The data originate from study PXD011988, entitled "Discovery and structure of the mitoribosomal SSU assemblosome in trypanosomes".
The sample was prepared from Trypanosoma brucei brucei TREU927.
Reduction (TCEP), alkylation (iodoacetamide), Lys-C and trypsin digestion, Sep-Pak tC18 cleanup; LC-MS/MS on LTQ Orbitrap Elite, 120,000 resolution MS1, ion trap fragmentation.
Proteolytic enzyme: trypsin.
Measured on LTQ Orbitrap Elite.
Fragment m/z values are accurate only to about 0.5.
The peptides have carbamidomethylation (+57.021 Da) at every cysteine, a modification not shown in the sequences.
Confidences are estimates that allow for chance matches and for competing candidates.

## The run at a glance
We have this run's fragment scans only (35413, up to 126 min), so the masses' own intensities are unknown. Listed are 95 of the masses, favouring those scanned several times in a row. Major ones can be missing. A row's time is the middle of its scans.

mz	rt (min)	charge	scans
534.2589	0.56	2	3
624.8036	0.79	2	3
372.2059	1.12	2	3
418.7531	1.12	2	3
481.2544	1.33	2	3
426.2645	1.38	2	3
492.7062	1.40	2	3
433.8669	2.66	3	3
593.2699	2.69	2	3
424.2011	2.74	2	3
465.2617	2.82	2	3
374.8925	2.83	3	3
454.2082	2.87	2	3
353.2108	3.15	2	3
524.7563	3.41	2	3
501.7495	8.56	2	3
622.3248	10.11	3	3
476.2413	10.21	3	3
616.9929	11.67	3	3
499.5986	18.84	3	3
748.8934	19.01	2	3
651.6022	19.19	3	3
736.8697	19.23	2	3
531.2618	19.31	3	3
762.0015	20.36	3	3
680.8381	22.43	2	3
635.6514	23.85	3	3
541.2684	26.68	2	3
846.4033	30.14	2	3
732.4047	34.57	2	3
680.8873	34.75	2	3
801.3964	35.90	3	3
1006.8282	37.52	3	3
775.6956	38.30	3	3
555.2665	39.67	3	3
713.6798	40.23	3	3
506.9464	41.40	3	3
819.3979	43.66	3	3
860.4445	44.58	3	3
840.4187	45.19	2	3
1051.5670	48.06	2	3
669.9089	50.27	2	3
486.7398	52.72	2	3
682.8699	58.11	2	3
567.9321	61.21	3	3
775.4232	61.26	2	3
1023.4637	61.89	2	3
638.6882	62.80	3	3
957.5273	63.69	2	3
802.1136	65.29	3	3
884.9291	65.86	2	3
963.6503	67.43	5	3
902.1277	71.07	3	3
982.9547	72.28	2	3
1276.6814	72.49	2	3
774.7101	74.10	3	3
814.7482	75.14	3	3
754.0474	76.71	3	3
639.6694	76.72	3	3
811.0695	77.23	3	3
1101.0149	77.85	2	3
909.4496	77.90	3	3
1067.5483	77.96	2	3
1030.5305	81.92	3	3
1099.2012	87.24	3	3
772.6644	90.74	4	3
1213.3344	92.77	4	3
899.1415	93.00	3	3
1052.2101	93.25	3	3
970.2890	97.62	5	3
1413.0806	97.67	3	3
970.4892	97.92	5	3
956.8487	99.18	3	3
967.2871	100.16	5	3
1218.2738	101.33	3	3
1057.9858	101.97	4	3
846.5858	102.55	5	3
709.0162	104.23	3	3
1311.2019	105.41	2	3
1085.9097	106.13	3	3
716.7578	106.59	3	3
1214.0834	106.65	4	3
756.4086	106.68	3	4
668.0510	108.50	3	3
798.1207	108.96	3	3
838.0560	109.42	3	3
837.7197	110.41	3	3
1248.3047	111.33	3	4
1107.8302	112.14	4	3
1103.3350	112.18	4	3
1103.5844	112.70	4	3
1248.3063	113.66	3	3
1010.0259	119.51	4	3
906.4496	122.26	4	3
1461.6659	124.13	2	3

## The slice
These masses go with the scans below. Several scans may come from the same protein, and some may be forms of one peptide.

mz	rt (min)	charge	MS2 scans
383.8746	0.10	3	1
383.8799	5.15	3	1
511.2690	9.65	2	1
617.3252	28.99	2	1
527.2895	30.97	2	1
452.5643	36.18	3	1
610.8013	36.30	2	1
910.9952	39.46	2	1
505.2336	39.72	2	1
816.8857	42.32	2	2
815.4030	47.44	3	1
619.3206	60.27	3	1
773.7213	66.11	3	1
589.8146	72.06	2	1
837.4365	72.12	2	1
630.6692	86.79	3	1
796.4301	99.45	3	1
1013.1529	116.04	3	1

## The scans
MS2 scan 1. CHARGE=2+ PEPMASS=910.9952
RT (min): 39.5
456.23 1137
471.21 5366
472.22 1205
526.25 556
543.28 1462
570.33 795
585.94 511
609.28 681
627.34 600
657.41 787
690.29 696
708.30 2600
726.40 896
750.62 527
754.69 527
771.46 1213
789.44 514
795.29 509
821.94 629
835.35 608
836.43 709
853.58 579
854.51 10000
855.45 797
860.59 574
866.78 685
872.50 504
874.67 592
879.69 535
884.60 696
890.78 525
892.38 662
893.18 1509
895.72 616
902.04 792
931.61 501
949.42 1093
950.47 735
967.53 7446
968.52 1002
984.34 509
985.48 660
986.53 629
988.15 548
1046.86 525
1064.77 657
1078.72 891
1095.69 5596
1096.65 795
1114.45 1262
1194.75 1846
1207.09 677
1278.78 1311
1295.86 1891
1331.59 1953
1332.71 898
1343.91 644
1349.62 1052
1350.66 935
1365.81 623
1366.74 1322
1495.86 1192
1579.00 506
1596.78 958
Candidate: SHTEATVQLPTLSPLAR - very high, 99%
Protein: Pentatricopeptide repeat-containing protein-mitochondrial domain-containing protein (Tb10.70.5780, Q38C40)
Peak identities:
456.23 1137 y4
471.21 5366 unknown
472.22 1205 unknown
526.25 556 unknown
543.28 1462 y5
570.33 795 unknown
585.94 511 unknown
609.28 681 b6-H2O
627.34 600 b6
657.41 787 unknown
690.29 696 unknown
708.30 2600 b7-H2O
726.40 896 b7
750.62 527 unknown
754.69 527 unknown
771.46 1213 unknown
789.44 514 unknown
795.29 509 unknown
821.94 629 unknown
835.35 608 unknown
836.43 709 unknown
853.58 579 unknown
854.51 10000 y8
855.45 797 y8 iso1
860.59 574 unknown
866.78 685 unknown
872.50 504 unknown
874.67 592 unknown
879.69 535 unknown
884.60 696 unknown
890.78 525 unknown
892.38 662 unknown
893.18 1509 unknown
895.72 616 unknown
902.04 792 precursor-H2O++
931.61 501 unknown
949.42 1093 b9-H2O
950.47 735 unknown
967.53 7446 y9 or b9
968.52 1002 unknown
984.34 509 unknown
985.48 660 unknown
986.53 629 unknown
988.15 548 unknown
1046.86 525 unknown
1064.77 657 unknown
1078.72 891 y10-NH3
1095.69 5596 y10
1096.65 795 y10 iso1
1114.45 1262 unknown
1194.75 1846 y11
1207.09 677 unknown
1278.78 1311 b12
1295.86 1891 y12
1331.59 1953 unknown
1332.71 898 unknown
1343.91 644 unknown
1349.62 1052 unknown
1350.66 935 unknown
1365.81 623 b13
1366.74 1322 y13
1495.86 1192 y14
1579.00 506 y15-H2O
1596.78 958 y15

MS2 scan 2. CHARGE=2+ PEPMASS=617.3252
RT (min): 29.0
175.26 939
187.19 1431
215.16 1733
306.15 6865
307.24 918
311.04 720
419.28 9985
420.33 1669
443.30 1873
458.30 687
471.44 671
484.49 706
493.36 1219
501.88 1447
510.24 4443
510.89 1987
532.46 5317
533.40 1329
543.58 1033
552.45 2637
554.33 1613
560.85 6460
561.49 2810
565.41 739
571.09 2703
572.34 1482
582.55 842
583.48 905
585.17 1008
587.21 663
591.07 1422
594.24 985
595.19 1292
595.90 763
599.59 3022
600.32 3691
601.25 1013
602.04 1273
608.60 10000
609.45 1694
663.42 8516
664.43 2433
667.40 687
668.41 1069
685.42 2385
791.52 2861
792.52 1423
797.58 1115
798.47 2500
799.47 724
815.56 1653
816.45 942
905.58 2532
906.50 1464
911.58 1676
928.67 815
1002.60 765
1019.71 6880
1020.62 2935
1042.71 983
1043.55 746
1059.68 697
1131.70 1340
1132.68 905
Candidate: ITNNQMLLMR - very high, 99%
Protein: Uncharacterized protein (Tb11.01.1810, Q383S4)
Peak identities:
175.26 939 y1
187.19 1431 a2
215.16 1733 b2
306.15 6865 y2
307.24 918 unknown
311.04 720 unknown
419.28 9985 y3
420.33 1669 y3 iso1
443.30 1873 b4
458.30 687 unknown
471.44 671 unknown
484.49 706 unknown
493.36 1219 unknown
501.88 1447 unknown
510.24 4443 y8++
510.89 1987 unknown
532.46 5317 y4
533.40 1329 y4 iso1
543.58 1033 unknown
552.45 2637 unknown
554.33 1613 b5-NH3
560.85 6460 y9++
561.49 2810 unknown
565.41 739 unknown
571.09 2703 unknown
572.34 1482 unknown
582.55 842 unknown
583.48 905 unknown
585.17 1008 unknown
587.21 663 unknown
591.07 1422 unknown
594.24 985 unknown
595.19 1292 unknown
595.90 763 unknown
599.59 3022 unknown
600.32 3691 unknown
601.25 1013 unknown
602.04 1273 unknown
608.60 10000 precursor-H2O++
609.45 1694 unknown
663.42 8516 y5
664.43 2433 y5 iso1
667.40 687 unknown
668.41 1069 unknown
685.42 2385 b6-NH3
791.52 2861 y6
792.52 1423 y6 iso1
797.58 1115 unknown
798.47 2500 b7-NH3
799.47 724 b7-NH3 iso1
815.56 1653 b7
816.45 942 b7 iso1
905.58 2532 y7
906.50 1464 y7 iso1
911.58 1676 b8-NH3
928.67 815 b8
1002.60 765 y8-NH3
1019.71 6880 y8
1020.62 2935 y8 iso1
1042.71 983 unknown
1043.55 746 unknown
1059.68 697 b9
1131.70 1340 unknown
1132.68 905 unknown

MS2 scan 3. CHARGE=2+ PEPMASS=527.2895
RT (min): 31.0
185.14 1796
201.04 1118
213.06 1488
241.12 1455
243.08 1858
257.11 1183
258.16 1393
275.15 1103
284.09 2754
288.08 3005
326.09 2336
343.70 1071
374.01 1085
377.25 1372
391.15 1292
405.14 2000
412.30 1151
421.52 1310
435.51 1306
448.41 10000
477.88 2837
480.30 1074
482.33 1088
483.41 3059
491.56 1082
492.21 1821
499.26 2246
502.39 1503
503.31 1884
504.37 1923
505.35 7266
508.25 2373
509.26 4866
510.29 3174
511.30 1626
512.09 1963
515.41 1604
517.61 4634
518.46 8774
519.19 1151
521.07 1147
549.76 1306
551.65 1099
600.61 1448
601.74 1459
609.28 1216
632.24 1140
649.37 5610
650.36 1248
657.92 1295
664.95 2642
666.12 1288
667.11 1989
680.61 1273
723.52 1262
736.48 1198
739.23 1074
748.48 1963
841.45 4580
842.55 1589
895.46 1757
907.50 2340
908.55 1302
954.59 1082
Candidate: ASFVQFVQK - very high, 99%
Protein: Pentatricopeptide repeat-containing protein-mitochondrial domain-containing protein (Tb10.70.5780, Q38C40)
Peak identities:
185.14 1796 unknown
201.04 1118 unknown
213.06 1488 unknown
241.12 1455 unknown
243.08 1858 unknown
257.11 1183 y2-H2O
258.16 1393 y2-NH3
275.15 1103 y2
284.09 2754 unknown
288.08 3005 b3-H2O
326.09 2336 unknown
343.70 1071 unknown
374.01 1085 unknown
377.25 1372 unknown
391.15 1292 unknown
405.14 2000 b4
412.30 1151 unknown
421.52 1310 unknown
435.51 1306 unknown
448.41 10000 y7++
477.88 2837 unknown
480.30 1074 unknown
482.33 1088 unknown
483.41 3059 unknown
491.56 1082 unknown
492.21 1821 unknown
499.26 2246 unknown
502.39 1503 unknown
503.31 1884 unknown
504.37 1923 unknown
505.35 7266 unknown
508.25 2373 unknown
509.26 4866 unknown
510.29 3174 unknown
511.30 1626 unknown
512.09 1963 unknown
515.41 1604 unknown
517.61 4634 unknown
518.46 8774 precursor-H2O++
519.19 1151 unknown
521.07 1147 unknown
549.76 1306 unknown
551.65 1099 unknown
600.61 1448 unknown
601.74 1459 unknown
609.28 1216 unknown
632.24 1140 unknown
649.37 5610 y5
650.36 1248 y5 iso1
657.92 1295 unknown
664.95 2642 unknown
666.12 1288 unknown
667.11 1989 unknown
680.61 1273 unknown
723.52 1262 unknown
736.48 1198 unknown
739.23 1074 unknown
748.48 1963 y6
841.45 4580 unknown
842.55 1589 unknown
895.46 1757 y7
907.50 2340 b8
908.55 1302 b8 iso1
954.59 1082 unknown

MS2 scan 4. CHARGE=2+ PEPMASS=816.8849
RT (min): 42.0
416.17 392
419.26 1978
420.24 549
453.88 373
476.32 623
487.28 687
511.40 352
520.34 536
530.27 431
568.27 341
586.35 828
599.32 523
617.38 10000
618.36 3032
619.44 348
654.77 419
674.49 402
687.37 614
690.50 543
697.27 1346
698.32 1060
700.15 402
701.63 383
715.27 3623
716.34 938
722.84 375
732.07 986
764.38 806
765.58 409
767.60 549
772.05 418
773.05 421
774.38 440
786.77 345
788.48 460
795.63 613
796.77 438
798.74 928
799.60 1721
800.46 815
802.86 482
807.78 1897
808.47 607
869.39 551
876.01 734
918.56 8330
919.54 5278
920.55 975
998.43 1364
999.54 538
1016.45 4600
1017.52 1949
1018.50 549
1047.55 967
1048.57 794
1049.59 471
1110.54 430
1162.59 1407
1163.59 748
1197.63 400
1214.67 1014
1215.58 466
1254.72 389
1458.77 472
Candidate: VADGQDEPGFPTPFR - very high, 99%
Protein: Uncharacterized protein (Tb11.01.1810, Q383S4)
Peak identities:
416.17 392 unknown
419.26 1978 y3
420.24 549 y3 iso1
453.88 373 unknown
476.32 623 unknown
487.28 687 unknown
511.40 352 unknown
520.34 536 y4
530.27 431 unknown
568.27 341 b6-H2O
586.35 828 b6
599.32 523 y5-H2O
617.38 10000 y5
618.36 3032 y5 iso1
619.44 348 unknown
654.77 419 unknown
674.49 402 y12++
687.37 614 a7
690.50 543 unknown
697.27 1346 b7-H2O
698.32 1060 unknown
700.15 402 unknown
701.63 383 unknown
715.27 3623 b7
716.34 938 b7 iso1
722.84 375 unknown
732.07 986 y13++
764.38 806 y6
765.58 409 unknown
767.60 549 unknown
772.05 418 unknown
773.05 421 unknown
774.38 440 unknown
786.77 345 unknown
788.48 460 unknown
795.63 613 unknown
796.77 438 unknown
798.74 928 unknown
799.60 1721 unknown
800.46 815 unknown
802.86 482 unknown
807.78 1897 precursor-H2O++
808.47 607 unknown
869.39 551 b9
876.01 734 unknown
918.56 8330 y8
919.54 5278 y8 iso1
920.55 975 unknown
998.43 1364 b10-H2O
999.54 538 unknown
1016.45 4600 b10
1017.52 1949 b10 iso1
1018.50 549 unknown
1047.55 967 y9
1048.57 794 y9 iso1
1049.59 471 unknown
1110.54 430 unknown
1162.59 1407 y10
1163.59 748 y10 iso1
1197.63 400 b12-NH3
1214.67 1014 b12
1215.58 466 b12 iso1
1254.72 389 unknown
1458.77 472 b14

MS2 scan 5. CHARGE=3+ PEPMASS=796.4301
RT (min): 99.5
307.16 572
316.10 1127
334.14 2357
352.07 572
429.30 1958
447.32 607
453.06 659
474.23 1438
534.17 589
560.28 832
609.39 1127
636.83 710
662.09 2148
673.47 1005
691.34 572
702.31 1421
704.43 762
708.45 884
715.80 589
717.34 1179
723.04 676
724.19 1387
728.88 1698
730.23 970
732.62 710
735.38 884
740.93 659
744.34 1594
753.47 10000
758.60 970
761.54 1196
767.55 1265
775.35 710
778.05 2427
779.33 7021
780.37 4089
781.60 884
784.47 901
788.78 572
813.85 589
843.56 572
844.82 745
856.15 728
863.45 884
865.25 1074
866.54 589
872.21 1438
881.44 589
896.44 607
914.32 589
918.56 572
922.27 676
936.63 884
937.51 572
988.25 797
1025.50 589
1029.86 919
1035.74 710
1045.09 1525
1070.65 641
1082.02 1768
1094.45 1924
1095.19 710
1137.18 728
Candidate: TVPFSLVNANFFNAYLEVLTK - moderate, 75%
Protein: Pentatricopeptide repeat-containing protein-mitochondrial domain-containing protein (Tb10.70.5780, Q38C40), if the peptide is right
Peak identities:
307.16 572 unknown
316.10 1127 unknown
334.14 2357 unknown
352.07 572 unknown
429.30 1958 unknown
447.32 607 unknown
453.06 659 unknown
474.23 1438 unknown
534.17 589 unknown
560.28 832 unknown
609.39 1127 unknown
636.83 710 unknown
662.09 2148 unknown
673.47 1005 unknown
691.34 572 unknown
702.31 1421 y6
704.43 762 unknown
708.45 884 unknown
715.80 589 unknown
717.34 1179 b13-H2O++
723.04 676 unknown
724.19 1387 unknown
728.88 1698 unknown
730.23 970 y12++
732.62 710 unknown
735.38 884 unknown
740.93 659 unknown
744.34 1594 b7
753.47 10000 unknown
758.60 970 unknown
761.54 1196 unknown
767.55 1265 unknown
775.35 710 unknown
778.05 2427 unknown
779.33 7021 unknown
780.37 4089 unknown
781.60 884 unknown
784.47 901 unknown
788.78 572 unknown
813.85 589 unknown
843.56 572 b15++
844.82 745 unknown
856.15 728 unknown
863.45 884 unknown
865.25 1074 y7
866.54 589 unknown
872.21 1438 y15++
881.44 589 unknown
896.44 607 unknown
914.32 589 unknown
918.56 572 unknown
922.27 676 unknown
936.63 884 y8
937.51 572 y8 iso1
988.25 797 unknown
1025.50 589 b10-H2O
1029.86 919 unknown
1035.74 710 unknown
1045.09 1525 unknown
1070.65 641 b19++
1082.02 1768 unknown
1094.45 1924 y19++
1095.19 710 unknown
1137.18 728 unknown

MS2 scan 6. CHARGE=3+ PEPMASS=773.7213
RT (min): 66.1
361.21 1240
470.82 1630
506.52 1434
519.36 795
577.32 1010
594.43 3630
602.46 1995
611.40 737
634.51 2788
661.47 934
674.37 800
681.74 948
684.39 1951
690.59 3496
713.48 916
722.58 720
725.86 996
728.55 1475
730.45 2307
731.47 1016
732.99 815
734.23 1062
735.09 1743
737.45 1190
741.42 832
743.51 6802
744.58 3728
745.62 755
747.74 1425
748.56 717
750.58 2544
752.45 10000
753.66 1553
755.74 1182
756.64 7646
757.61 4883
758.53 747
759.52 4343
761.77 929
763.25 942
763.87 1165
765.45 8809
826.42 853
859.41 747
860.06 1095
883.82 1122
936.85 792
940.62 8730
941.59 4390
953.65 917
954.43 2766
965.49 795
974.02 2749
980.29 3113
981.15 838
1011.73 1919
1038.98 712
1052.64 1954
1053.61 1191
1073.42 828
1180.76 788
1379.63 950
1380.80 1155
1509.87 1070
Candidate: ELGRPDSAEALQALFTERCR - moderate, 70%; ENFYGGNGIVGAQAPLGAGLAWR selected as M+1 - very low, 5%
Protein: Dynein heavy chain, putative (30J2.85, Q585U4), if the peptide is right
Peak identities, taking the likeliest candidate:
361.21 1240 y5++
470.82 1630 unknown
506.52 1434 unknown
519.36 795 unknown
577.32 1010 unknown
594.43 3630 unknown
602.46 1995 unknown
611.40 737 unknown
634.51 2788 b12++
661.47 934 unknown
674.37 800 unknown
681.74 948 unknown
684.39 1951 unknown
690.59 3496 unknown
713.48 916 unknown
722.58 720 unknown
725.86 996 unknown
728.55 1475 unknown
730.45 2307 unknown
731.47 1016 unknown
732.99 815 unknown
734.23 1062 unknown
735.09 1743 unknown
737.45 1190 b7-H2O
741.42 832 unknown
743.51 6802 unknown
744.58 3728 unknown
745.62 755 unknown
747.74 1425 y12++
748.56 717 unknown
750.58 2544 unknown
752.45 10000 unknown
753.66 1553 unknown
755.74 1182 unknown
756.64 7646 unknown
757.61 4883 unknown
758.53 747 unknown
759.52 4343 unknown
761.77 929 unknown
763.25 942 unknown
763.87 1165 unknown
765.45 8809 unknown
826.42 853 b8 or y14++
859.41 747 unknown
860.06 1095 unknown
883.82 1122 y15++
936.85 792 unknown
940.62 8730 unknown
941.59 4390 unknown
953.65 917 unknown
954.43 2766 unknown
965.49 795 unknown
974.02 2749 unknown
980.29 3113 unknown
981.15 838 unknown
1011.73 1919 unknown
1038.98 712 y18++
1052.64 1954 y8
1053.61 1191 y8 iso1
1073.42 828 b19++
1180.76 788 y9
1379.63 950 unknown
1380.80 1155 unknown
1509.87 1070 unknown

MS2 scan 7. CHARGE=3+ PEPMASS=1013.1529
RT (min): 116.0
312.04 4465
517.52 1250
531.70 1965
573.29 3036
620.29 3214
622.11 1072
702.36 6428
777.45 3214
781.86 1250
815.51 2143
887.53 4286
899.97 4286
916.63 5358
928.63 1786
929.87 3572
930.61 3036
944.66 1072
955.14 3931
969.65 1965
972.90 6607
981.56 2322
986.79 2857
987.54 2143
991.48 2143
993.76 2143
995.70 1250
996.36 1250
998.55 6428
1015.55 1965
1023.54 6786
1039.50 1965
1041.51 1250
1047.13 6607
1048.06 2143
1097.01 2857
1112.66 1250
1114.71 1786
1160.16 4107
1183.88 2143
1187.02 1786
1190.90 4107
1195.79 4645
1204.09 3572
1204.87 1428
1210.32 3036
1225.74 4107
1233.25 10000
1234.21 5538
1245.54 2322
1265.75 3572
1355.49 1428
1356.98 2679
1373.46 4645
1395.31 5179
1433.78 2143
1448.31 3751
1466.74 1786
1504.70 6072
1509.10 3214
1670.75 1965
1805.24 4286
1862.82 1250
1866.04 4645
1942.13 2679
Candidate: unknown

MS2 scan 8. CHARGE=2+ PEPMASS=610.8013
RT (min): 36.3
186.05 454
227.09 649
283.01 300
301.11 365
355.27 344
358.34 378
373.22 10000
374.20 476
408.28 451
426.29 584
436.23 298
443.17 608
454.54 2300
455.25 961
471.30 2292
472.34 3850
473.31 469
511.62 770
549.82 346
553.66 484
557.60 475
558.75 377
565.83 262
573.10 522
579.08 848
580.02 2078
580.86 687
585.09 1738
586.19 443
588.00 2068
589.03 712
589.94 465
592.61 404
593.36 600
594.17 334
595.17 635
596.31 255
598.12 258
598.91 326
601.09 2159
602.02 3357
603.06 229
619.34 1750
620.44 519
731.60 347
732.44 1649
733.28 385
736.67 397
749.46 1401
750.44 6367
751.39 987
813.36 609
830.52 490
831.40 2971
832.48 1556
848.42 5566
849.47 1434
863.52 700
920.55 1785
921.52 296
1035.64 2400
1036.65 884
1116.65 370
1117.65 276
Candidate: NADGLMFVPEK - very high, 99%
Protein: Uncharacterized protein (Tb11.01.1810, Q383S4)
Peak identities:
186.05 454 b2
227.09 649 unknown
283.01 300 unknown
301.11 365 b3
355.27 344 y3-H2O
358.34 378 b4
373.22 10000 y3
374.20 476 y3 iso1
408.28 451 unknown
426.29 584 unknown
436.23 298 unknown
443.17 608 unknown
454.54 2300 unknown
455.25 961 y4-NH3
471.30 2292 b5
472.34 3850 y4
473.31 469 y4 iso1
511.62 770 unknown
549.82 346 unknown
553.66 484 unknown
557.60 475 unknown
558.75 377 unknown
565.83 262 unknown
573.10 522 unknown
579.08 848 unknown
580.02 2078 unknown
580.86 687 unknown
585.09 1738 unknown
586.19 443 unknown
588.00 2068 unknown
589.03 712 unknown
589.94 465 unknown
592.61 404 unknown
593.36 600 unknown
594.17 334 unknown
595.17 635 unknown
596.31 255 unknown
598.12 258 unknown
598.91 326 unknown
601.09 2159 unknown
602.02 3357 precursor-H2O++
603.06 229 unknown
619.34 1750 y5
620.44 519 y5 iso1
731.60 347 unknown
732.44 1649 y6-H2O or b7-NH3
733.28 385 unknown
736.67 397 unknown
749.46 1401 b7
750.44 6367 y6
751.39 987 y6 iso1
813.36 609 unknown
830.52 490 b8-H2O
831.40 2971 b8-NH3
832.48 1556 b8-NH3 iso1
848.42 5566 b8
849.47 1434 b8 iso1
863.52 700 y7
920.55 1785 y8
921.52 296 y8 iso1
1035.64 2400 y9
1036.65 884 y9 iso1
1116.65 370 unknown
1117.65 276 unknown

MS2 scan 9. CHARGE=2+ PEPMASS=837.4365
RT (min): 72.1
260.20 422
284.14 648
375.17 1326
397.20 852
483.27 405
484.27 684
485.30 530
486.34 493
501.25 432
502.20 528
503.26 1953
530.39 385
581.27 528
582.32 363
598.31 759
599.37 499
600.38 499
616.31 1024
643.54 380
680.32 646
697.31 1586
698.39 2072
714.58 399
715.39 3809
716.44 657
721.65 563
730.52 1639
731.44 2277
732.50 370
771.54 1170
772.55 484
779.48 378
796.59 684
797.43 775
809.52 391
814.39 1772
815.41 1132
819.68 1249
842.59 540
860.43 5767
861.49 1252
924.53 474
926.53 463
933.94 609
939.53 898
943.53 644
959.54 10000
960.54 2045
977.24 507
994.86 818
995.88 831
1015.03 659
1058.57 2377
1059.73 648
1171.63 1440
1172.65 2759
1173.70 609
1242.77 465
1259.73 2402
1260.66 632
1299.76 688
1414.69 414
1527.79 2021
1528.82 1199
Candidate: EERGPEVSSGMRVIK - low, 50%
Peak identities:
260.20 422 y2
284.14 648 unknown
375.17 1326 unknown
397.20 852 b3-H2O
483.27 405 unknown
484.27 684 unknown
485.30 530 unknown
486.34 493 unknown
501.25 432 unknown
502.20 528 unknown
503.26 1953 unknown
530.39 385 unknown
581.27 528 unknown
582.32 363 unknown
598.31 759 unknown
599.37 499 unknown
600.38 499 unknown
616.31 1024 unknown
643.54 380 unknown
680.32 646 b6-H2O
697.31 1586 unknown
698.39 2072 b6
714.58 399 unknown
715.39 3809 unknown
716.44 657 unknown
721.65 563 unknown
730.52 1639 unknown
731.44 2277 unknown
732.50 370 unknown
771.54 1170 unknown
772.55 484 unknown
779.48 378 b7-H2O
796.59 684 unknown
797.43 775 b7
809.52 391 unknown
814.39 1772 unknown
815.41 1132 unknown
819.68 1249 unknown
842.59 540 unknown
860.43 5767 y8-NH3
861.49 1252 y8-NH3 iso1
924.53 474 unknown
926.53 463 unknown
933.94 609 unknown
939.53 898 unknown
943.53 644 a9
959.54 10000 y9-NH3
960.54 2045 y9-NH3 iso1
977.24 507 unknown
994.86 818 unknown
995.88 831 unknown
1015.03 659 unknown
1058.57 2377 unknown
1059.73 648 unknown
1171.63 1440 unknown
1172.65 2759 unknown
1173.70 609 unknown
1242.77 465 y12-NH3
1259.73 2402 y12
1260.66 632 y12 iso1
1299.76 688 unknown
1414.69 414 b13
1527.79 2021 b14
1528.82 1199 b14 iso1

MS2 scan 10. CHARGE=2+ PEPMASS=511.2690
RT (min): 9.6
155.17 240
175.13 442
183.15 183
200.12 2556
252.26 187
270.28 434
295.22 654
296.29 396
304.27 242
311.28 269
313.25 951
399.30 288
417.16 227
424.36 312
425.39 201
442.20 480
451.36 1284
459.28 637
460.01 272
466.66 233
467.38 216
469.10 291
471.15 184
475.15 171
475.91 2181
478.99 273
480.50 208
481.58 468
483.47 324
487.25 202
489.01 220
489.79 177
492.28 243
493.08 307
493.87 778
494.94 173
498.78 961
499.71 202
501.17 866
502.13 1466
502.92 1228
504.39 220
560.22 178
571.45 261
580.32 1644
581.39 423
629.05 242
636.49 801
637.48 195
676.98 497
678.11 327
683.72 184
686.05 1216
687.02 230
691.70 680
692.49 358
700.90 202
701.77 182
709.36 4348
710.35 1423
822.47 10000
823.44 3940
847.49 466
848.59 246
Candidate: AKLEEFER - very high, 99%
Protein: Uncharacterized protein (Tb11.01.1810, Q383S4)
Peak identities:
155.17 240 unknown
175.13 442 y1
183.15 183 b2-NH3
200.12 2556 b2
252.26 187 unknown
270.28 434 unknown
295.22 654 b3-H2O
296.29 396 unknown
304.27 242 y2
311.28 269 unknown
313.25 951 b3
399.30 288 unknown
417.16 227 unknown
424.36 312 unknown
425.39 201 unknown
442.20 480 unknown
451.36 1284 y3
459.28 637 unknown
460.01 272 unknown
466.66 233 unknown
467.38 216 unknown
469.10 291 unknown
471.15 184 unknown
475.15 171 unknown
475.91 2181 y7++
478.99 273 unknown
480.50 208 unknown
481.58 468 unknown
483.47 324 unknown
487.25 202 unknown
489.01 220 unknown
489.79 177 unknown
492.28 243 unknown
493.08 307 unknown
493.87 778 unknown
494.94 173 unknown
498.78 961 unknown
499.71 202 unknown
501.17 866 unknown
502.13 1466 precursor-H2O++
502.92 1228 unknown
504.39 220 unknown
560.22 178 unknown
571.45 261 b5
580.32 1644 y4
581.39 423 y4 iso1
629.05 242 unknown
636.49 801 unknown
637.48 195 unknown
676.98 497 unknown
678.11 327 unknown
683.72 184 unknown
686.05 1216 unknown
687.02 230 unknown
691.70 680 unknown
692.49 358 unknown
700.90 202 unknown
701.77 182 unknown
709.36 4348 y5
710.35 1423 y5 iso1
822.47 10000 y6
823.44 3940 y6 iso1
847.49 466 b7
848.59 246 b7 iso1

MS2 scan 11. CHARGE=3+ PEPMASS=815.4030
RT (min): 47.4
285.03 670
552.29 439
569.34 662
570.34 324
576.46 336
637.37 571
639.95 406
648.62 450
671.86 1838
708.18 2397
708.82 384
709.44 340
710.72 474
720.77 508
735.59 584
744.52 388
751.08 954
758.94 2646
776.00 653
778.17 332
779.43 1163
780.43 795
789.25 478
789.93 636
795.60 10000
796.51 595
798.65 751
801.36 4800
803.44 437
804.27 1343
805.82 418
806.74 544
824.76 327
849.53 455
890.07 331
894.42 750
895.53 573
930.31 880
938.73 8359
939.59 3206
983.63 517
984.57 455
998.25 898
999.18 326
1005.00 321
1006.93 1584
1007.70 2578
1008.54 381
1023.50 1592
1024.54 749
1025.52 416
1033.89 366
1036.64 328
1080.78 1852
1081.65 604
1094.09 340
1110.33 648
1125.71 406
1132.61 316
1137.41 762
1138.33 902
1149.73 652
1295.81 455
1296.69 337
Candidate: unassigned

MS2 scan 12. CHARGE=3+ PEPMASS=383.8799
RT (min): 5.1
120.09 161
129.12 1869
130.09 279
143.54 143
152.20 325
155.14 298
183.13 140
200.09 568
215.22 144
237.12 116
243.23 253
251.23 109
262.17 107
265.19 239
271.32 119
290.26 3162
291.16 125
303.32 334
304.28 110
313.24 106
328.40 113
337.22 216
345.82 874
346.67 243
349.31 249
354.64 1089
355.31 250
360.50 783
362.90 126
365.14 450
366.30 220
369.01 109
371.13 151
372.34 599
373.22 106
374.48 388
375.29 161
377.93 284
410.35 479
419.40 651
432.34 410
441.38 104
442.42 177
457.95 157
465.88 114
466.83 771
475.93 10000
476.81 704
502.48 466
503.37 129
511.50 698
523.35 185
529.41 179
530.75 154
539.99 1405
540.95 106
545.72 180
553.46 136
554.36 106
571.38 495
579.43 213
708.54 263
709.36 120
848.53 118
Compared with scan 10, this peptide measures about 128.09 Da heavier. Recurring here: that scan's b2 and b5. Shifted by that mass, divided by the ion's charge: that scan's y1 to 303.32 (y2 here), y2 to 432.34 (y3 here), y3 to 579.43 (y4 here), y4 to 708.54 (y5 here), y7++ to 539.99 (y8++ here).
Candidate: AKLEEFERK - very high, 99%
Protein: Uncharacterized protein (Tb11.01.1810, Q383S4)
Peak identities:
120.09 161 unknown
129.12 1869 y1-H2O
130.09 279 unknown
143.54 143 unknown
152.20 325 y2++
155.14 298 unknown
183.13 140 unknown
200.09 568 b2
215.22 144 unknown
237.12 116 unknown
243.23 253 unknown
251.23 109 unknown
262.17 107 unknown
265.19 239 unknown
271.32 119 unknown
290.26 3162 y4++
291.16 125 unknown
303.32 334 y2
304.28 110 unknown
313.24 106 unknown
328.40 113 unknown
337.22 216 unknown
345.82 874 y5-H2O++
346.67 243 unknown
349.31 249 unknown
354.64 1089 y5++ or y8-H2O+++
355.31 250 unknown
360.50 783 unknown
362.90 126 unknown
365.14 450 unknown
366.30 220 unknown
369.01 109 unknown
371.13 151 unknown
372.34 599 unknown
373.22 106 unknown
374.48 388 unknown
375.29 161 unknown
377.93 284 unknown
410.35 479 unknown
419.40 651 y6++
432.34 410 y3
441.38 104 unknown
442.42 177 unknown
457.95 157 unknown
465.88 114 unknown
466.83 771 y7-H2O++
475.93 10000 y7++
476.81 704 unknown
502.48 466 b8++
503.37 129 unknown
511.50 698 unknown
523.35 185 unknown
529.41 179 unknown
530.75 154 unknown
539.99 1405 y8++
540.95 106 unknown
545.72 180 unknown
553.46 136 unknown
554.36 106 unknown
571.38 495 b5
579.43 213 y4
708.54 263 y5
709.36 120 y5 iso1
848.53 118 unknown

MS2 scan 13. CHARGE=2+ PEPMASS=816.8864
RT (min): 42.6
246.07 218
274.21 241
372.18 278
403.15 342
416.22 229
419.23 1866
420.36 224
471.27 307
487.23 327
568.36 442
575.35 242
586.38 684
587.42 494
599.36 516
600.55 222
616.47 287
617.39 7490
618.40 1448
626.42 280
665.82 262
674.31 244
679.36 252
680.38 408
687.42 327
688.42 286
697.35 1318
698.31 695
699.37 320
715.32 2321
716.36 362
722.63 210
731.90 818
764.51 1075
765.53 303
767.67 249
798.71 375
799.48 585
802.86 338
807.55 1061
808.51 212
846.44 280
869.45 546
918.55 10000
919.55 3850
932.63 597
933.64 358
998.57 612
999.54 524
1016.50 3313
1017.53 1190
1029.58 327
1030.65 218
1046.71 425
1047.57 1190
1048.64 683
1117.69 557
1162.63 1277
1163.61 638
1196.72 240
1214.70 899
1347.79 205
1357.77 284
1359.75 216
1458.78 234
The same precursor as scan 4. Recurring here: scan 4's b14, y3, y5, y6, y8, y9, y10 and y13++.
Candidate: VADGQDEPGFPTPFR - very high, 99%
Protein: Uncharacterized protein (Tb11.01.1810, Q383S4)
Peak identities:
246.07 218 unknown
274.21 241 unknown
372.18 278 unknown
403.15 342 unknown
416.22 229 unknown
419.23 1866 y3
420.36 224 y3 iso1
471.27 307 b5
487.23 327 unknown
568.36 442 b6-H2O
575.35 242 unknown
586.38 684 b6
587.42 494 unknown
599.36 516 y5-H2O
600.55 222 y5-H2O iso1
616.47 287 unknown
617.39 7490 y5
618.40 1448 y5 iso1
626.42 280 unknown
665.82 262 unknown
674.31 244 unknown
679.36 252 unknown
680.38 408 unknown
687.42 327 a7
688.42 286 unknown
697.35 1318 b7-H2O
698.31 695 unknown
699.37 320 unknown
715.32 2321 b7
716.36 362 b7 iso1
722.63 210 unknown
731.90 818 y13++
764.51 1075 y6
765.53 303 y6 iso1
767.67 249 unknown
798.71 375 unknown
799.48 585 unknown
802.86 338 unknown
807.55 1061 unknown
808.51 212 unknown
846.44 280 unknown
869.45 546 b9
918.55 10000 y8
919.55 3850 y8 iso1
932.63 597 unknown
933.64 358 unknown
998.57 612 b10-H2O
999.54 524 unknown
1016.50 3313 b10
1017.53 1190 b10 iso1
1029.58 327 y9-H2O
1030.65 218 unknown
1046.71 425 unknown
1047.57 1190 y9
1048.64 683 y9 iso1
1117.69 557 unknown
1162.63 1277 y10
1163.61 638 y10 iso1
1196.72 240 b12-H2O
1214.70 899 b12
1347.79 205 y12
1357.77 284 unknown
1359.75 216 unknown
1458.78 234 b14

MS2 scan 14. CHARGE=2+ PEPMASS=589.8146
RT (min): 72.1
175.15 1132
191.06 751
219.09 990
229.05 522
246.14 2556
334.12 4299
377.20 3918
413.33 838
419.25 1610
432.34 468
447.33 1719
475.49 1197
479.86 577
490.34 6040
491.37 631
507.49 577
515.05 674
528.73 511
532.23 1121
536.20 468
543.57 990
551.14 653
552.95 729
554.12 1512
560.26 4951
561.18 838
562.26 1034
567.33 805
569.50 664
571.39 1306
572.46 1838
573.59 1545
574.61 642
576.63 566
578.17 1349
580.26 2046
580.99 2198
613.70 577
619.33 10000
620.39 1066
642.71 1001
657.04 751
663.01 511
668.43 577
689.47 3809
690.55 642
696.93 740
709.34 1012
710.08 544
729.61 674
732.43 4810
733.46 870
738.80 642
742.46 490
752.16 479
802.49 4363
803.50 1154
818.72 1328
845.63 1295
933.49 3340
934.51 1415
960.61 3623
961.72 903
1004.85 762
Candidate: AFDLLELMAR - very high, 99%
Protein: Pentatricopeptide repeat-containing protein-mitochondrial domain-containing protein (Tb10.70.5780, Q38C40)
Peak identities:
175.15 1132 y1
191.06 751 a2
219.09 990 b2
229.05 522 y2-NH3
246.14 2556 y2
334.12 4299 b3
377.20 3918 y3
413.33 838 unknown
419.25 1610 a4
432.34 468 unknown
447.33 1719 b4
475.49 1197 unknown
479.86 577 unknown
490.34 6040 y4
491.37 631 y4 iso1
507.49 577 unknown
515.05 674 unknown
528.73 511 unknown
532.23 1121 unknown
536.20 468 unknown
543.57 990 unknown
551.14 653 unknown
552.95 729 unknown
554.12 1512 unknown
560.26 4951 b5
561.18 838 b5 iso1
562.26 1034 unknown
567.33 805 unknown
569.50 664 unknown
571.39 1306 unknown
572.46 1838 unknown
573.59 1545 unknown
574.61 642 unknown
576.63 566 unknown
578.17 1349 unknown
580.26 2046 unknown
580.99 2198 precursor-H2O++
613.70 577 unknown
619.33 10000 y5
620.39 1066 y5 iso1
642.71 1001 unknown
657.04 751 unknown
663.01 511 unknown
668.43 577 unknown
689.47 3809 b6
690.55 642 b6 iso1
696.93 740 unknown
709.34 1012 unknown
710.08 544 unknown
729.61 674 unknown
732.43 4810 y6
733.46 870 y6 iso1
738.80 642 unknown
742.46 490 unknown
752.16 479 unknown
802.49 4363 b7
803.50 1154 b7 iso1
818.72 1328 unknown
845.63 1295 y7
933.49 3340 b8
934.51 1415 b8 iso1
960.61 3623 y8
961.72 903 y8 iso1
1004.85 762 unknown

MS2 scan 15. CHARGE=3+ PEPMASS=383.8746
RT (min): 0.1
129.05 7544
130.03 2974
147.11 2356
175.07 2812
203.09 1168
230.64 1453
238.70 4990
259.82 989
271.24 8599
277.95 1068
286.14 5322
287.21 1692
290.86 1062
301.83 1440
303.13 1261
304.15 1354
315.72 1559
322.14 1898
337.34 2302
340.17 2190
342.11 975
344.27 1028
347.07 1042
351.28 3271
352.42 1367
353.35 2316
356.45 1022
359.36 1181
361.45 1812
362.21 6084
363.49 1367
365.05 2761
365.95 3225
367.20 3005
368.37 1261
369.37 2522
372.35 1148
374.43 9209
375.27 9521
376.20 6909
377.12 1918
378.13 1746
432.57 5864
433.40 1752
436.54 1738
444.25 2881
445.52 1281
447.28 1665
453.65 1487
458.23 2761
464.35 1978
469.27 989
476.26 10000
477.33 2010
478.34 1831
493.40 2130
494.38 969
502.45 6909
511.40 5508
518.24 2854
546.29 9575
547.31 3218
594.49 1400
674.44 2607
Candidate: REPYKPTMK - very high, 98%
Protein: Uncharacterized protein (Tb11.01.1810, Q383S4)
Peak identities:
129.05 7544 a1 or y1-H2O
130.03 2974 unknown
147.11 2356 y1
175.07 2812 unknown
203.09 1168 unknown
230.64 1453 unknown
238.70 4990 y4++
259.82 989 unknown
271.24 8599 unknown
277.95 1068 unknown
286.14 5322 b2
287.21 1692 unknown
290.86 1062 unknown
301.83 1440 unknown
303.13 1261 unknown
304.15 1354 unknown
315.72 1559 unknown
322.14 1898 unknown
337.34 2302 unknown
340.17 2190 unknown
342.11 975 unknown
344.27 1028 unknown
347.07 1042 unknown
351.28 3271 unknown
352.42 1367 unknown
353.35 2316 unknown
356.45 1022 unknown
359.36 1181 unknown
361.45 1812 unknown
362.21 6084 unknown
363.49 1367 unknown
365.05 2761 unknown
365.95 3225 unknown
367.20 3005 unknown
368.37 1261 unknown
369.37 2522 unknown
372.35 1148 unknown
374.43 9209 unknown
375.27 9521 unknown
376.20 6909 unknown
377.12 1918 unknown
378.13 1746 unknown
432.57 5864 y7++
433.40 1752 unknown
436.54 1738 unknown
444.25 2881 unknown
445.52 1281 unknown
447.28 1665 unknown
453.65 1487 unknown
458.23 2761 unknown
464.35 1978 unknown
469.27 989 unknown
476.26 10000 y4
477.33 2010 y4 iso1
478.34 1831 unknown
493.40 2130 unknown
494.38 969 unknown
502.45 6909 b8++
511.40 5508 unknown
518.24 2854 unknown
546.29 9575 b4
547.31 3218 b4 iso1
594.49 1400 unknown
674.44 2607 b5

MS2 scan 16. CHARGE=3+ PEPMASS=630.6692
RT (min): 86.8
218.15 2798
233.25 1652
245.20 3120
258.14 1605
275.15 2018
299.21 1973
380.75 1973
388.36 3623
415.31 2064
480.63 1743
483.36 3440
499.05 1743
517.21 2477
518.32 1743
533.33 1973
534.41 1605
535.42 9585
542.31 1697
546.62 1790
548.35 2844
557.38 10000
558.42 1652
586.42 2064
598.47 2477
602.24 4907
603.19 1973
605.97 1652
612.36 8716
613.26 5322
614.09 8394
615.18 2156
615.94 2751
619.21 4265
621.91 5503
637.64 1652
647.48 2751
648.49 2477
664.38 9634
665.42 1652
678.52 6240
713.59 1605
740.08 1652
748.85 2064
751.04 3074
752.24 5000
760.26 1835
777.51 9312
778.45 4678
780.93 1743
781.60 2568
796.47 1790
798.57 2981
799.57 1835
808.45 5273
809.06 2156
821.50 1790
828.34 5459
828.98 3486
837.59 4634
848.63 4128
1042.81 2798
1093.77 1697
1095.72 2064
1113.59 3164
Candidate: QAVLADSIDEAIEFLQK - very high, 99%
Protein: Pentatricopeptide repeat-containing protein-mitochondrial domain-containing protein (Tb10.70.5780, Q38C40)
Peak identities:
218.15 2798 unknown
233.25 1652 unknown
245.20 3120 unknown
258.14 1605 unknown
275.15 2018 y2
299.21 1973 b3
380.75 1973 unknown
388.36 3623 y3
415.31 2064 unknown
480.63 1743 unknown
483.36 3440 b5
499.05 1743 unknown
517.21 2477 unknown
518.32 1743 unknown
533.33 1973 unknown
534.41 1605 unknown
535.42 9585 y4
542.31 1697 unknown
546.62 1790 unknown
548.35 2844 b11-H2O++
557.38 10000 b11++
558.42 1652 unknown
586.42 2064 unknown
598.47 2477 b6
602.24 4907 unknown
603.19 1973 unknown
605.97 1652 unknown
612.36 8716 unknown
613.26 5322 unknown
614.09 8394 b12++
615.18 2156 unknown
615.94 2751 unknown
619.21 4265 unknown
621.91 5503 unknown
637.64 1652 unknown
647.48 2751 unknown
648.49 2477 unknown
664.38 9634 y5
665.42 1652 y5 iso1
678.52 6240 b13++
713.59 1605 unknown
740.08 1652 y13++
748.85 2064 unknown
751.04 3074 unknown
752.24 5000 b14++
760.26 1835 unknown
777.51 9312 y6
778.45 4678 y6 iso1
780.93 1743 unknown
781.60 2568 unknown
796.47 1790 y14++
798.57 2981 b8
799.57 1835 b8 iso1
808.45 5273 b15++
809.06 2156 unknown
821.50 1790 unknown
828.34 5459 unknown
828.98 3486 unknown
837.59 4634 unknown
848.63 4128 y7
1042.81 2798 unknown
1093.77 1697 unknown
1095.72 2064 unknown
1113.59 3164 b11

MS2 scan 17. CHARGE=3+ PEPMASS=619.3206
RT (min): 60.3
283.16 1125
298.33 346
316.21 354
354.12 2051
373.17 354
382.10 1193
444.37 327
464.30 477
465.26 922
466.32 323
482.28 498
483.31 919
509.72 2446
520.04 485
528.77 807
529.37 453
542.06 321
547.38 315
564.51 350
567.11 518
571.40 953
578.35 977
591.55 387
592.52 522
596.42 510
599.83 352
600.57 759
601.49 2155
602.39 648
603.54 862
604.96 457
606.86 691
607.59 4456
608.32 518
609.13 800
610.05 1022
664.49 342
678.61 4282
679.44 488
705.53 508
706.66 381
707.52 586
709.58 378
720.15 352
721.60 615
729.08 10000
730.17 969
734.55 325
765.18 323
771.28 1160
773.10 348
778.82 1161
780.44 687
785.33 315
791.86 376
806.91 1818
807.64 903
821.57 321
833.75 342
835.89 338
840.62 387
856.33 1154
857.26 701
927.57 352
Candidate: EGNVTLWEFAGGIVHAR - very high, 99%
Protein: Pentatricopeptide repeat-containing protein-mitochondrial domain-containing protein (Tb10.70.5780, Q38C40)
Peak identities:
283.16 1125 b3-H2O
298.33 346 unknown
316.21 354 unknown
354.12 2051 unknown
373.17 354 unknown
382.10 1193 unknown
444.37 327 unknown
464.30 477 unknown
465.26 922 b8++ or y4-NH3
466.32 323 unknown
482.28 498 y4
483.31 919 b5-H2O
509.72 2446 unknown
520.04 485 unknown
528.77 807 y10++
529.37 453 unknown
542.06 321 unknown
547.38 315 unknown
564.51 350 unknown
567.11 518 unknown
571.40 953 unknown
578.35 977 y5-NH3
591.55 387 unknown
592.52 522 unknown
596.42 510 unknown
599.83 352 unknown
600.57 759 unknown
601.49 2155 unknown
602.39 648 unknown
603.54 862 unknown
604.96 457 unknown
606.86 691 unknown
607.59 4456 unknown
608.32 518 unknown
609.13 800 unknown
610.05 1022 unknown
664.49 342 unknown
678.61 4282 y12++
679.44 488 unknown
705.53 508 unknown
706.66 381 unknown
707.52 586 unknown
709.58 378 unknown
720.15 352 unknown
721.60 615 unknown
729.08 10000 y13++
730.17 969 unknown
734.55 325 unknown
765.18 323 unknown
771.28 1160 unknown
773.10 348 unknown
778.82 1161 y14++
780.44 687 y8
785.33 315 unknown
791.86 376 unknown
806.91 1818 unknown
807.64 903 unknown
821.57 321 unknown
833.75 342 unknown
835.89 338 unknown
840.62 387 unknown
856.33 1154 unknown
857.26 701 unknown
927.57 352 y9

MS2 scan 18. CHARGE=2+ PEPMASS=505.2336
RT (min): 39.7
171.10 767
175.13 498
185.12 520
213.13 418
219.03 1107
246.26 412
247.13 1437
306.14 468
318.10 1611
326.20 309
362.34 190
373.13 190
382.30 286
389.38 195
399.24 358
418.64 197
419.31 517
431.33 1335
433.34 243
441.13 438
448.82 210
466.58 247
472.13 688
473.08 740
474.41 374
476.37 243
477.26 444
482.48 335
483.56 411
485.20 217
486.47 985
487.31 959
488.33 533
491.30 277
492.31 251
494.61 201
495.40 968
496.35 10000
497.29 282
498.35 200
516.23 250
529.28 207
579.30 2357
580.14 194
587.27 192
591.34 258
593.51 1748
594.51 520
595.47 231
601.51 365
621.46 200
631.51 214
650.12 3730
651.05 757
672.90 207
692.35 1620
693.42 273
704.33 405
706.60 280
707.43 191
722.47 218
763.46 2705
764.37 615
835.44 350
Candidate: DMALCLMR - very high, 99%
Protein: Pentatricopeptide repeat-containing protein-mitochondrial domain-containing protein (Tb10.70.5780, Q38C40)
Peak identities:
171.10 767 unknown
175.13 498 y1
185.12 520 unknown
213.13 418 unknown
219.03 1107 a2
246.26 412 unknown
247.13 1437 b2
306.14 468 y2
318.10 1611 b3
326.20 309 unknown
362.34 190 unknown
373.13 190 unknown
382.30 286 unknown
389.38 195 unknown
399.24 358 unknown
418.64 197 unknown
419.31 517 y3
431.33 1335 b4
433.34 243 unknown
441.13 438 unknown
448.82 210 unknown
466.58 247 unknown
472.13 688 unknown
473.08 740 unknown
474.41 374 unknown
476.37 243 unknown
477.26 444 unknown
482.48 335 unknown
483.56 411 unknown
485.20 217 unknown
486.47 985 unknown
487.31 959 unknown
488.33 533 unknown
491.30 277 unknown
492.31 251 unknown
494.61 201 unknown
495.40 968 unknown
496.35 10000 precursor-H2O++
497.29 282 unknown
498.35 200 unknown
516.23 250 unknown
529.28 207 unknown
579.30 2357 y4
580.14 194 y4 iso1
587.27 192 unknown
591.34 258 b5
593.51 1748 unknown
594.51 520 unknown
595.47 231 unknown
601.51 365 unknown
621.46 200 unknown
631.51 214 unknown
650.12 3730 unknown
651.05 757 unknown
672.90 207 unknown
692.35 1620 y5
693.42 273 y5 iso1
704.33 405 b6
706.60 280 unknown
707.43 191 unknown
722.47 218 unknown
763.46 2705 y6
764.37 615 y6 iso1
835.44 350 b7

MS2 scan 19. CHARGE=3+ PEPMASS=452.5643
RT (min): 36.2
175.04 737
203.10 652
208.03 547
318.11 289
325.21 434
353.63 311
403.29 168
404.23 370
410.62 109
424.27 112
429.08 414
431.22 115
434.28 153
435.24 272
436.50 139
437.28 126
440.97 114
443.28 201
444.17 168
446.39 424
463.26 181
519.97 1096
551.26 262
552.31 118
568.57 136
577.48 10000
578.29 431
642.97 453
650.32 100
Candidate: unassigned

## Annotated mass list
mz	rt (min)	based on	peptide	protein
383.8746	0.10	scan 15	REPYKPTMK	Uncharacterized protein (Q383S4)
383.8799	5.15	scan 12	AKLEEFERK	Uncharacterized protein (Q383S4)
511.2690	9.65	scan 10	AKLEEFER	Uncharacterized protein (Q383S4)
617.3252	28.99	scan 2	ITNNQMLLMR	Uncharacterized protein (Q383S4)
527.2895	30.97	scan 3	ASFVQFVQK	Pentatricopeptide repeat-containing protein-mitochondrial domain-containing protein (Q38C40)
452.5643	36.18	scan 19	unassigned	-
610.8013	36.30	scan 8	NADGLMFVPEK	Uncharacterized protein (Q383S4)
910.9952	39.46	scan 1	SHTEATVQLPTLSPLAR	Pentatricopeptide repeat-containing protein-mitochondrial domain-containing protein (Q38C40)
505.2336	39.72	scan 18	DMALCLMR	Pentatricopeptide repeat-containing protein-mitochondrial domain-containing protein (Q38C40)
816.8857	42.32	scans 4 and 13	VADGQDEPGFPTPFR	Uncharacterized protein (Q383S4)
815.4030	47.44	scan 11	unassigned	-
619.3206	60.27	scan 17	EGNVTLWEFAGGIVHAR	Pentatricopeptide repeat-containing protein-mitochondrial domain-containing protein (Q38C40)
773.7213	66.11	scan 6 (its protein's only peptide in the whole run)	ELGRPDSAEALQALFTERCR (uncertain)	30J2.85, if the peptide is right (rests on one peptide)
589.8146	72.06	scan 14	AFDLLELMAR	Pentatricopeptide repeat-containing protein-mitochondrial domain-containing protein (Q38C40)
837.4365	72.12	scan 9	EERGPEVSSGMRVIK (only a guess)	-
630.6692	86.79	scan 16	QAVLADSIDEAIEFLQK	Pentatricopeptide repeat-containing protein-mitochondrial domain-containing protein (Q38C40)
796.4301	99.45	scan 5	TVPFSLVNANFFNAYLEVLTK (uncertain)	Pentatricopeptide repeat-containing protein-mitochondrial domain-containing protein (Q38C40), if the peptide is right
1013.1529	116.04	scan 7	unassigned	-

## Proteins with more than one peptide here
- Scans 1, 3, 14, 16, 17 and 18: 6 peptides of Pentatricopeptide repeat-containing protein-mitochondrial domain-containing protein (Tb10.70.5780, Q38C40). These scans cover residues 29-45, 68-92, 294-302, 356-365 and 504-520 of its 613 residues. Scan 5 may belong here too.
- Scans 2, 4, 8, 10, 12, 13 and 15: 6 peptides of Uncharacterized protein (Tb11.01.1810, Q383S4). These scans cover residues 12-21, 23-31, 40-59 and 88-102 of its 102 residues.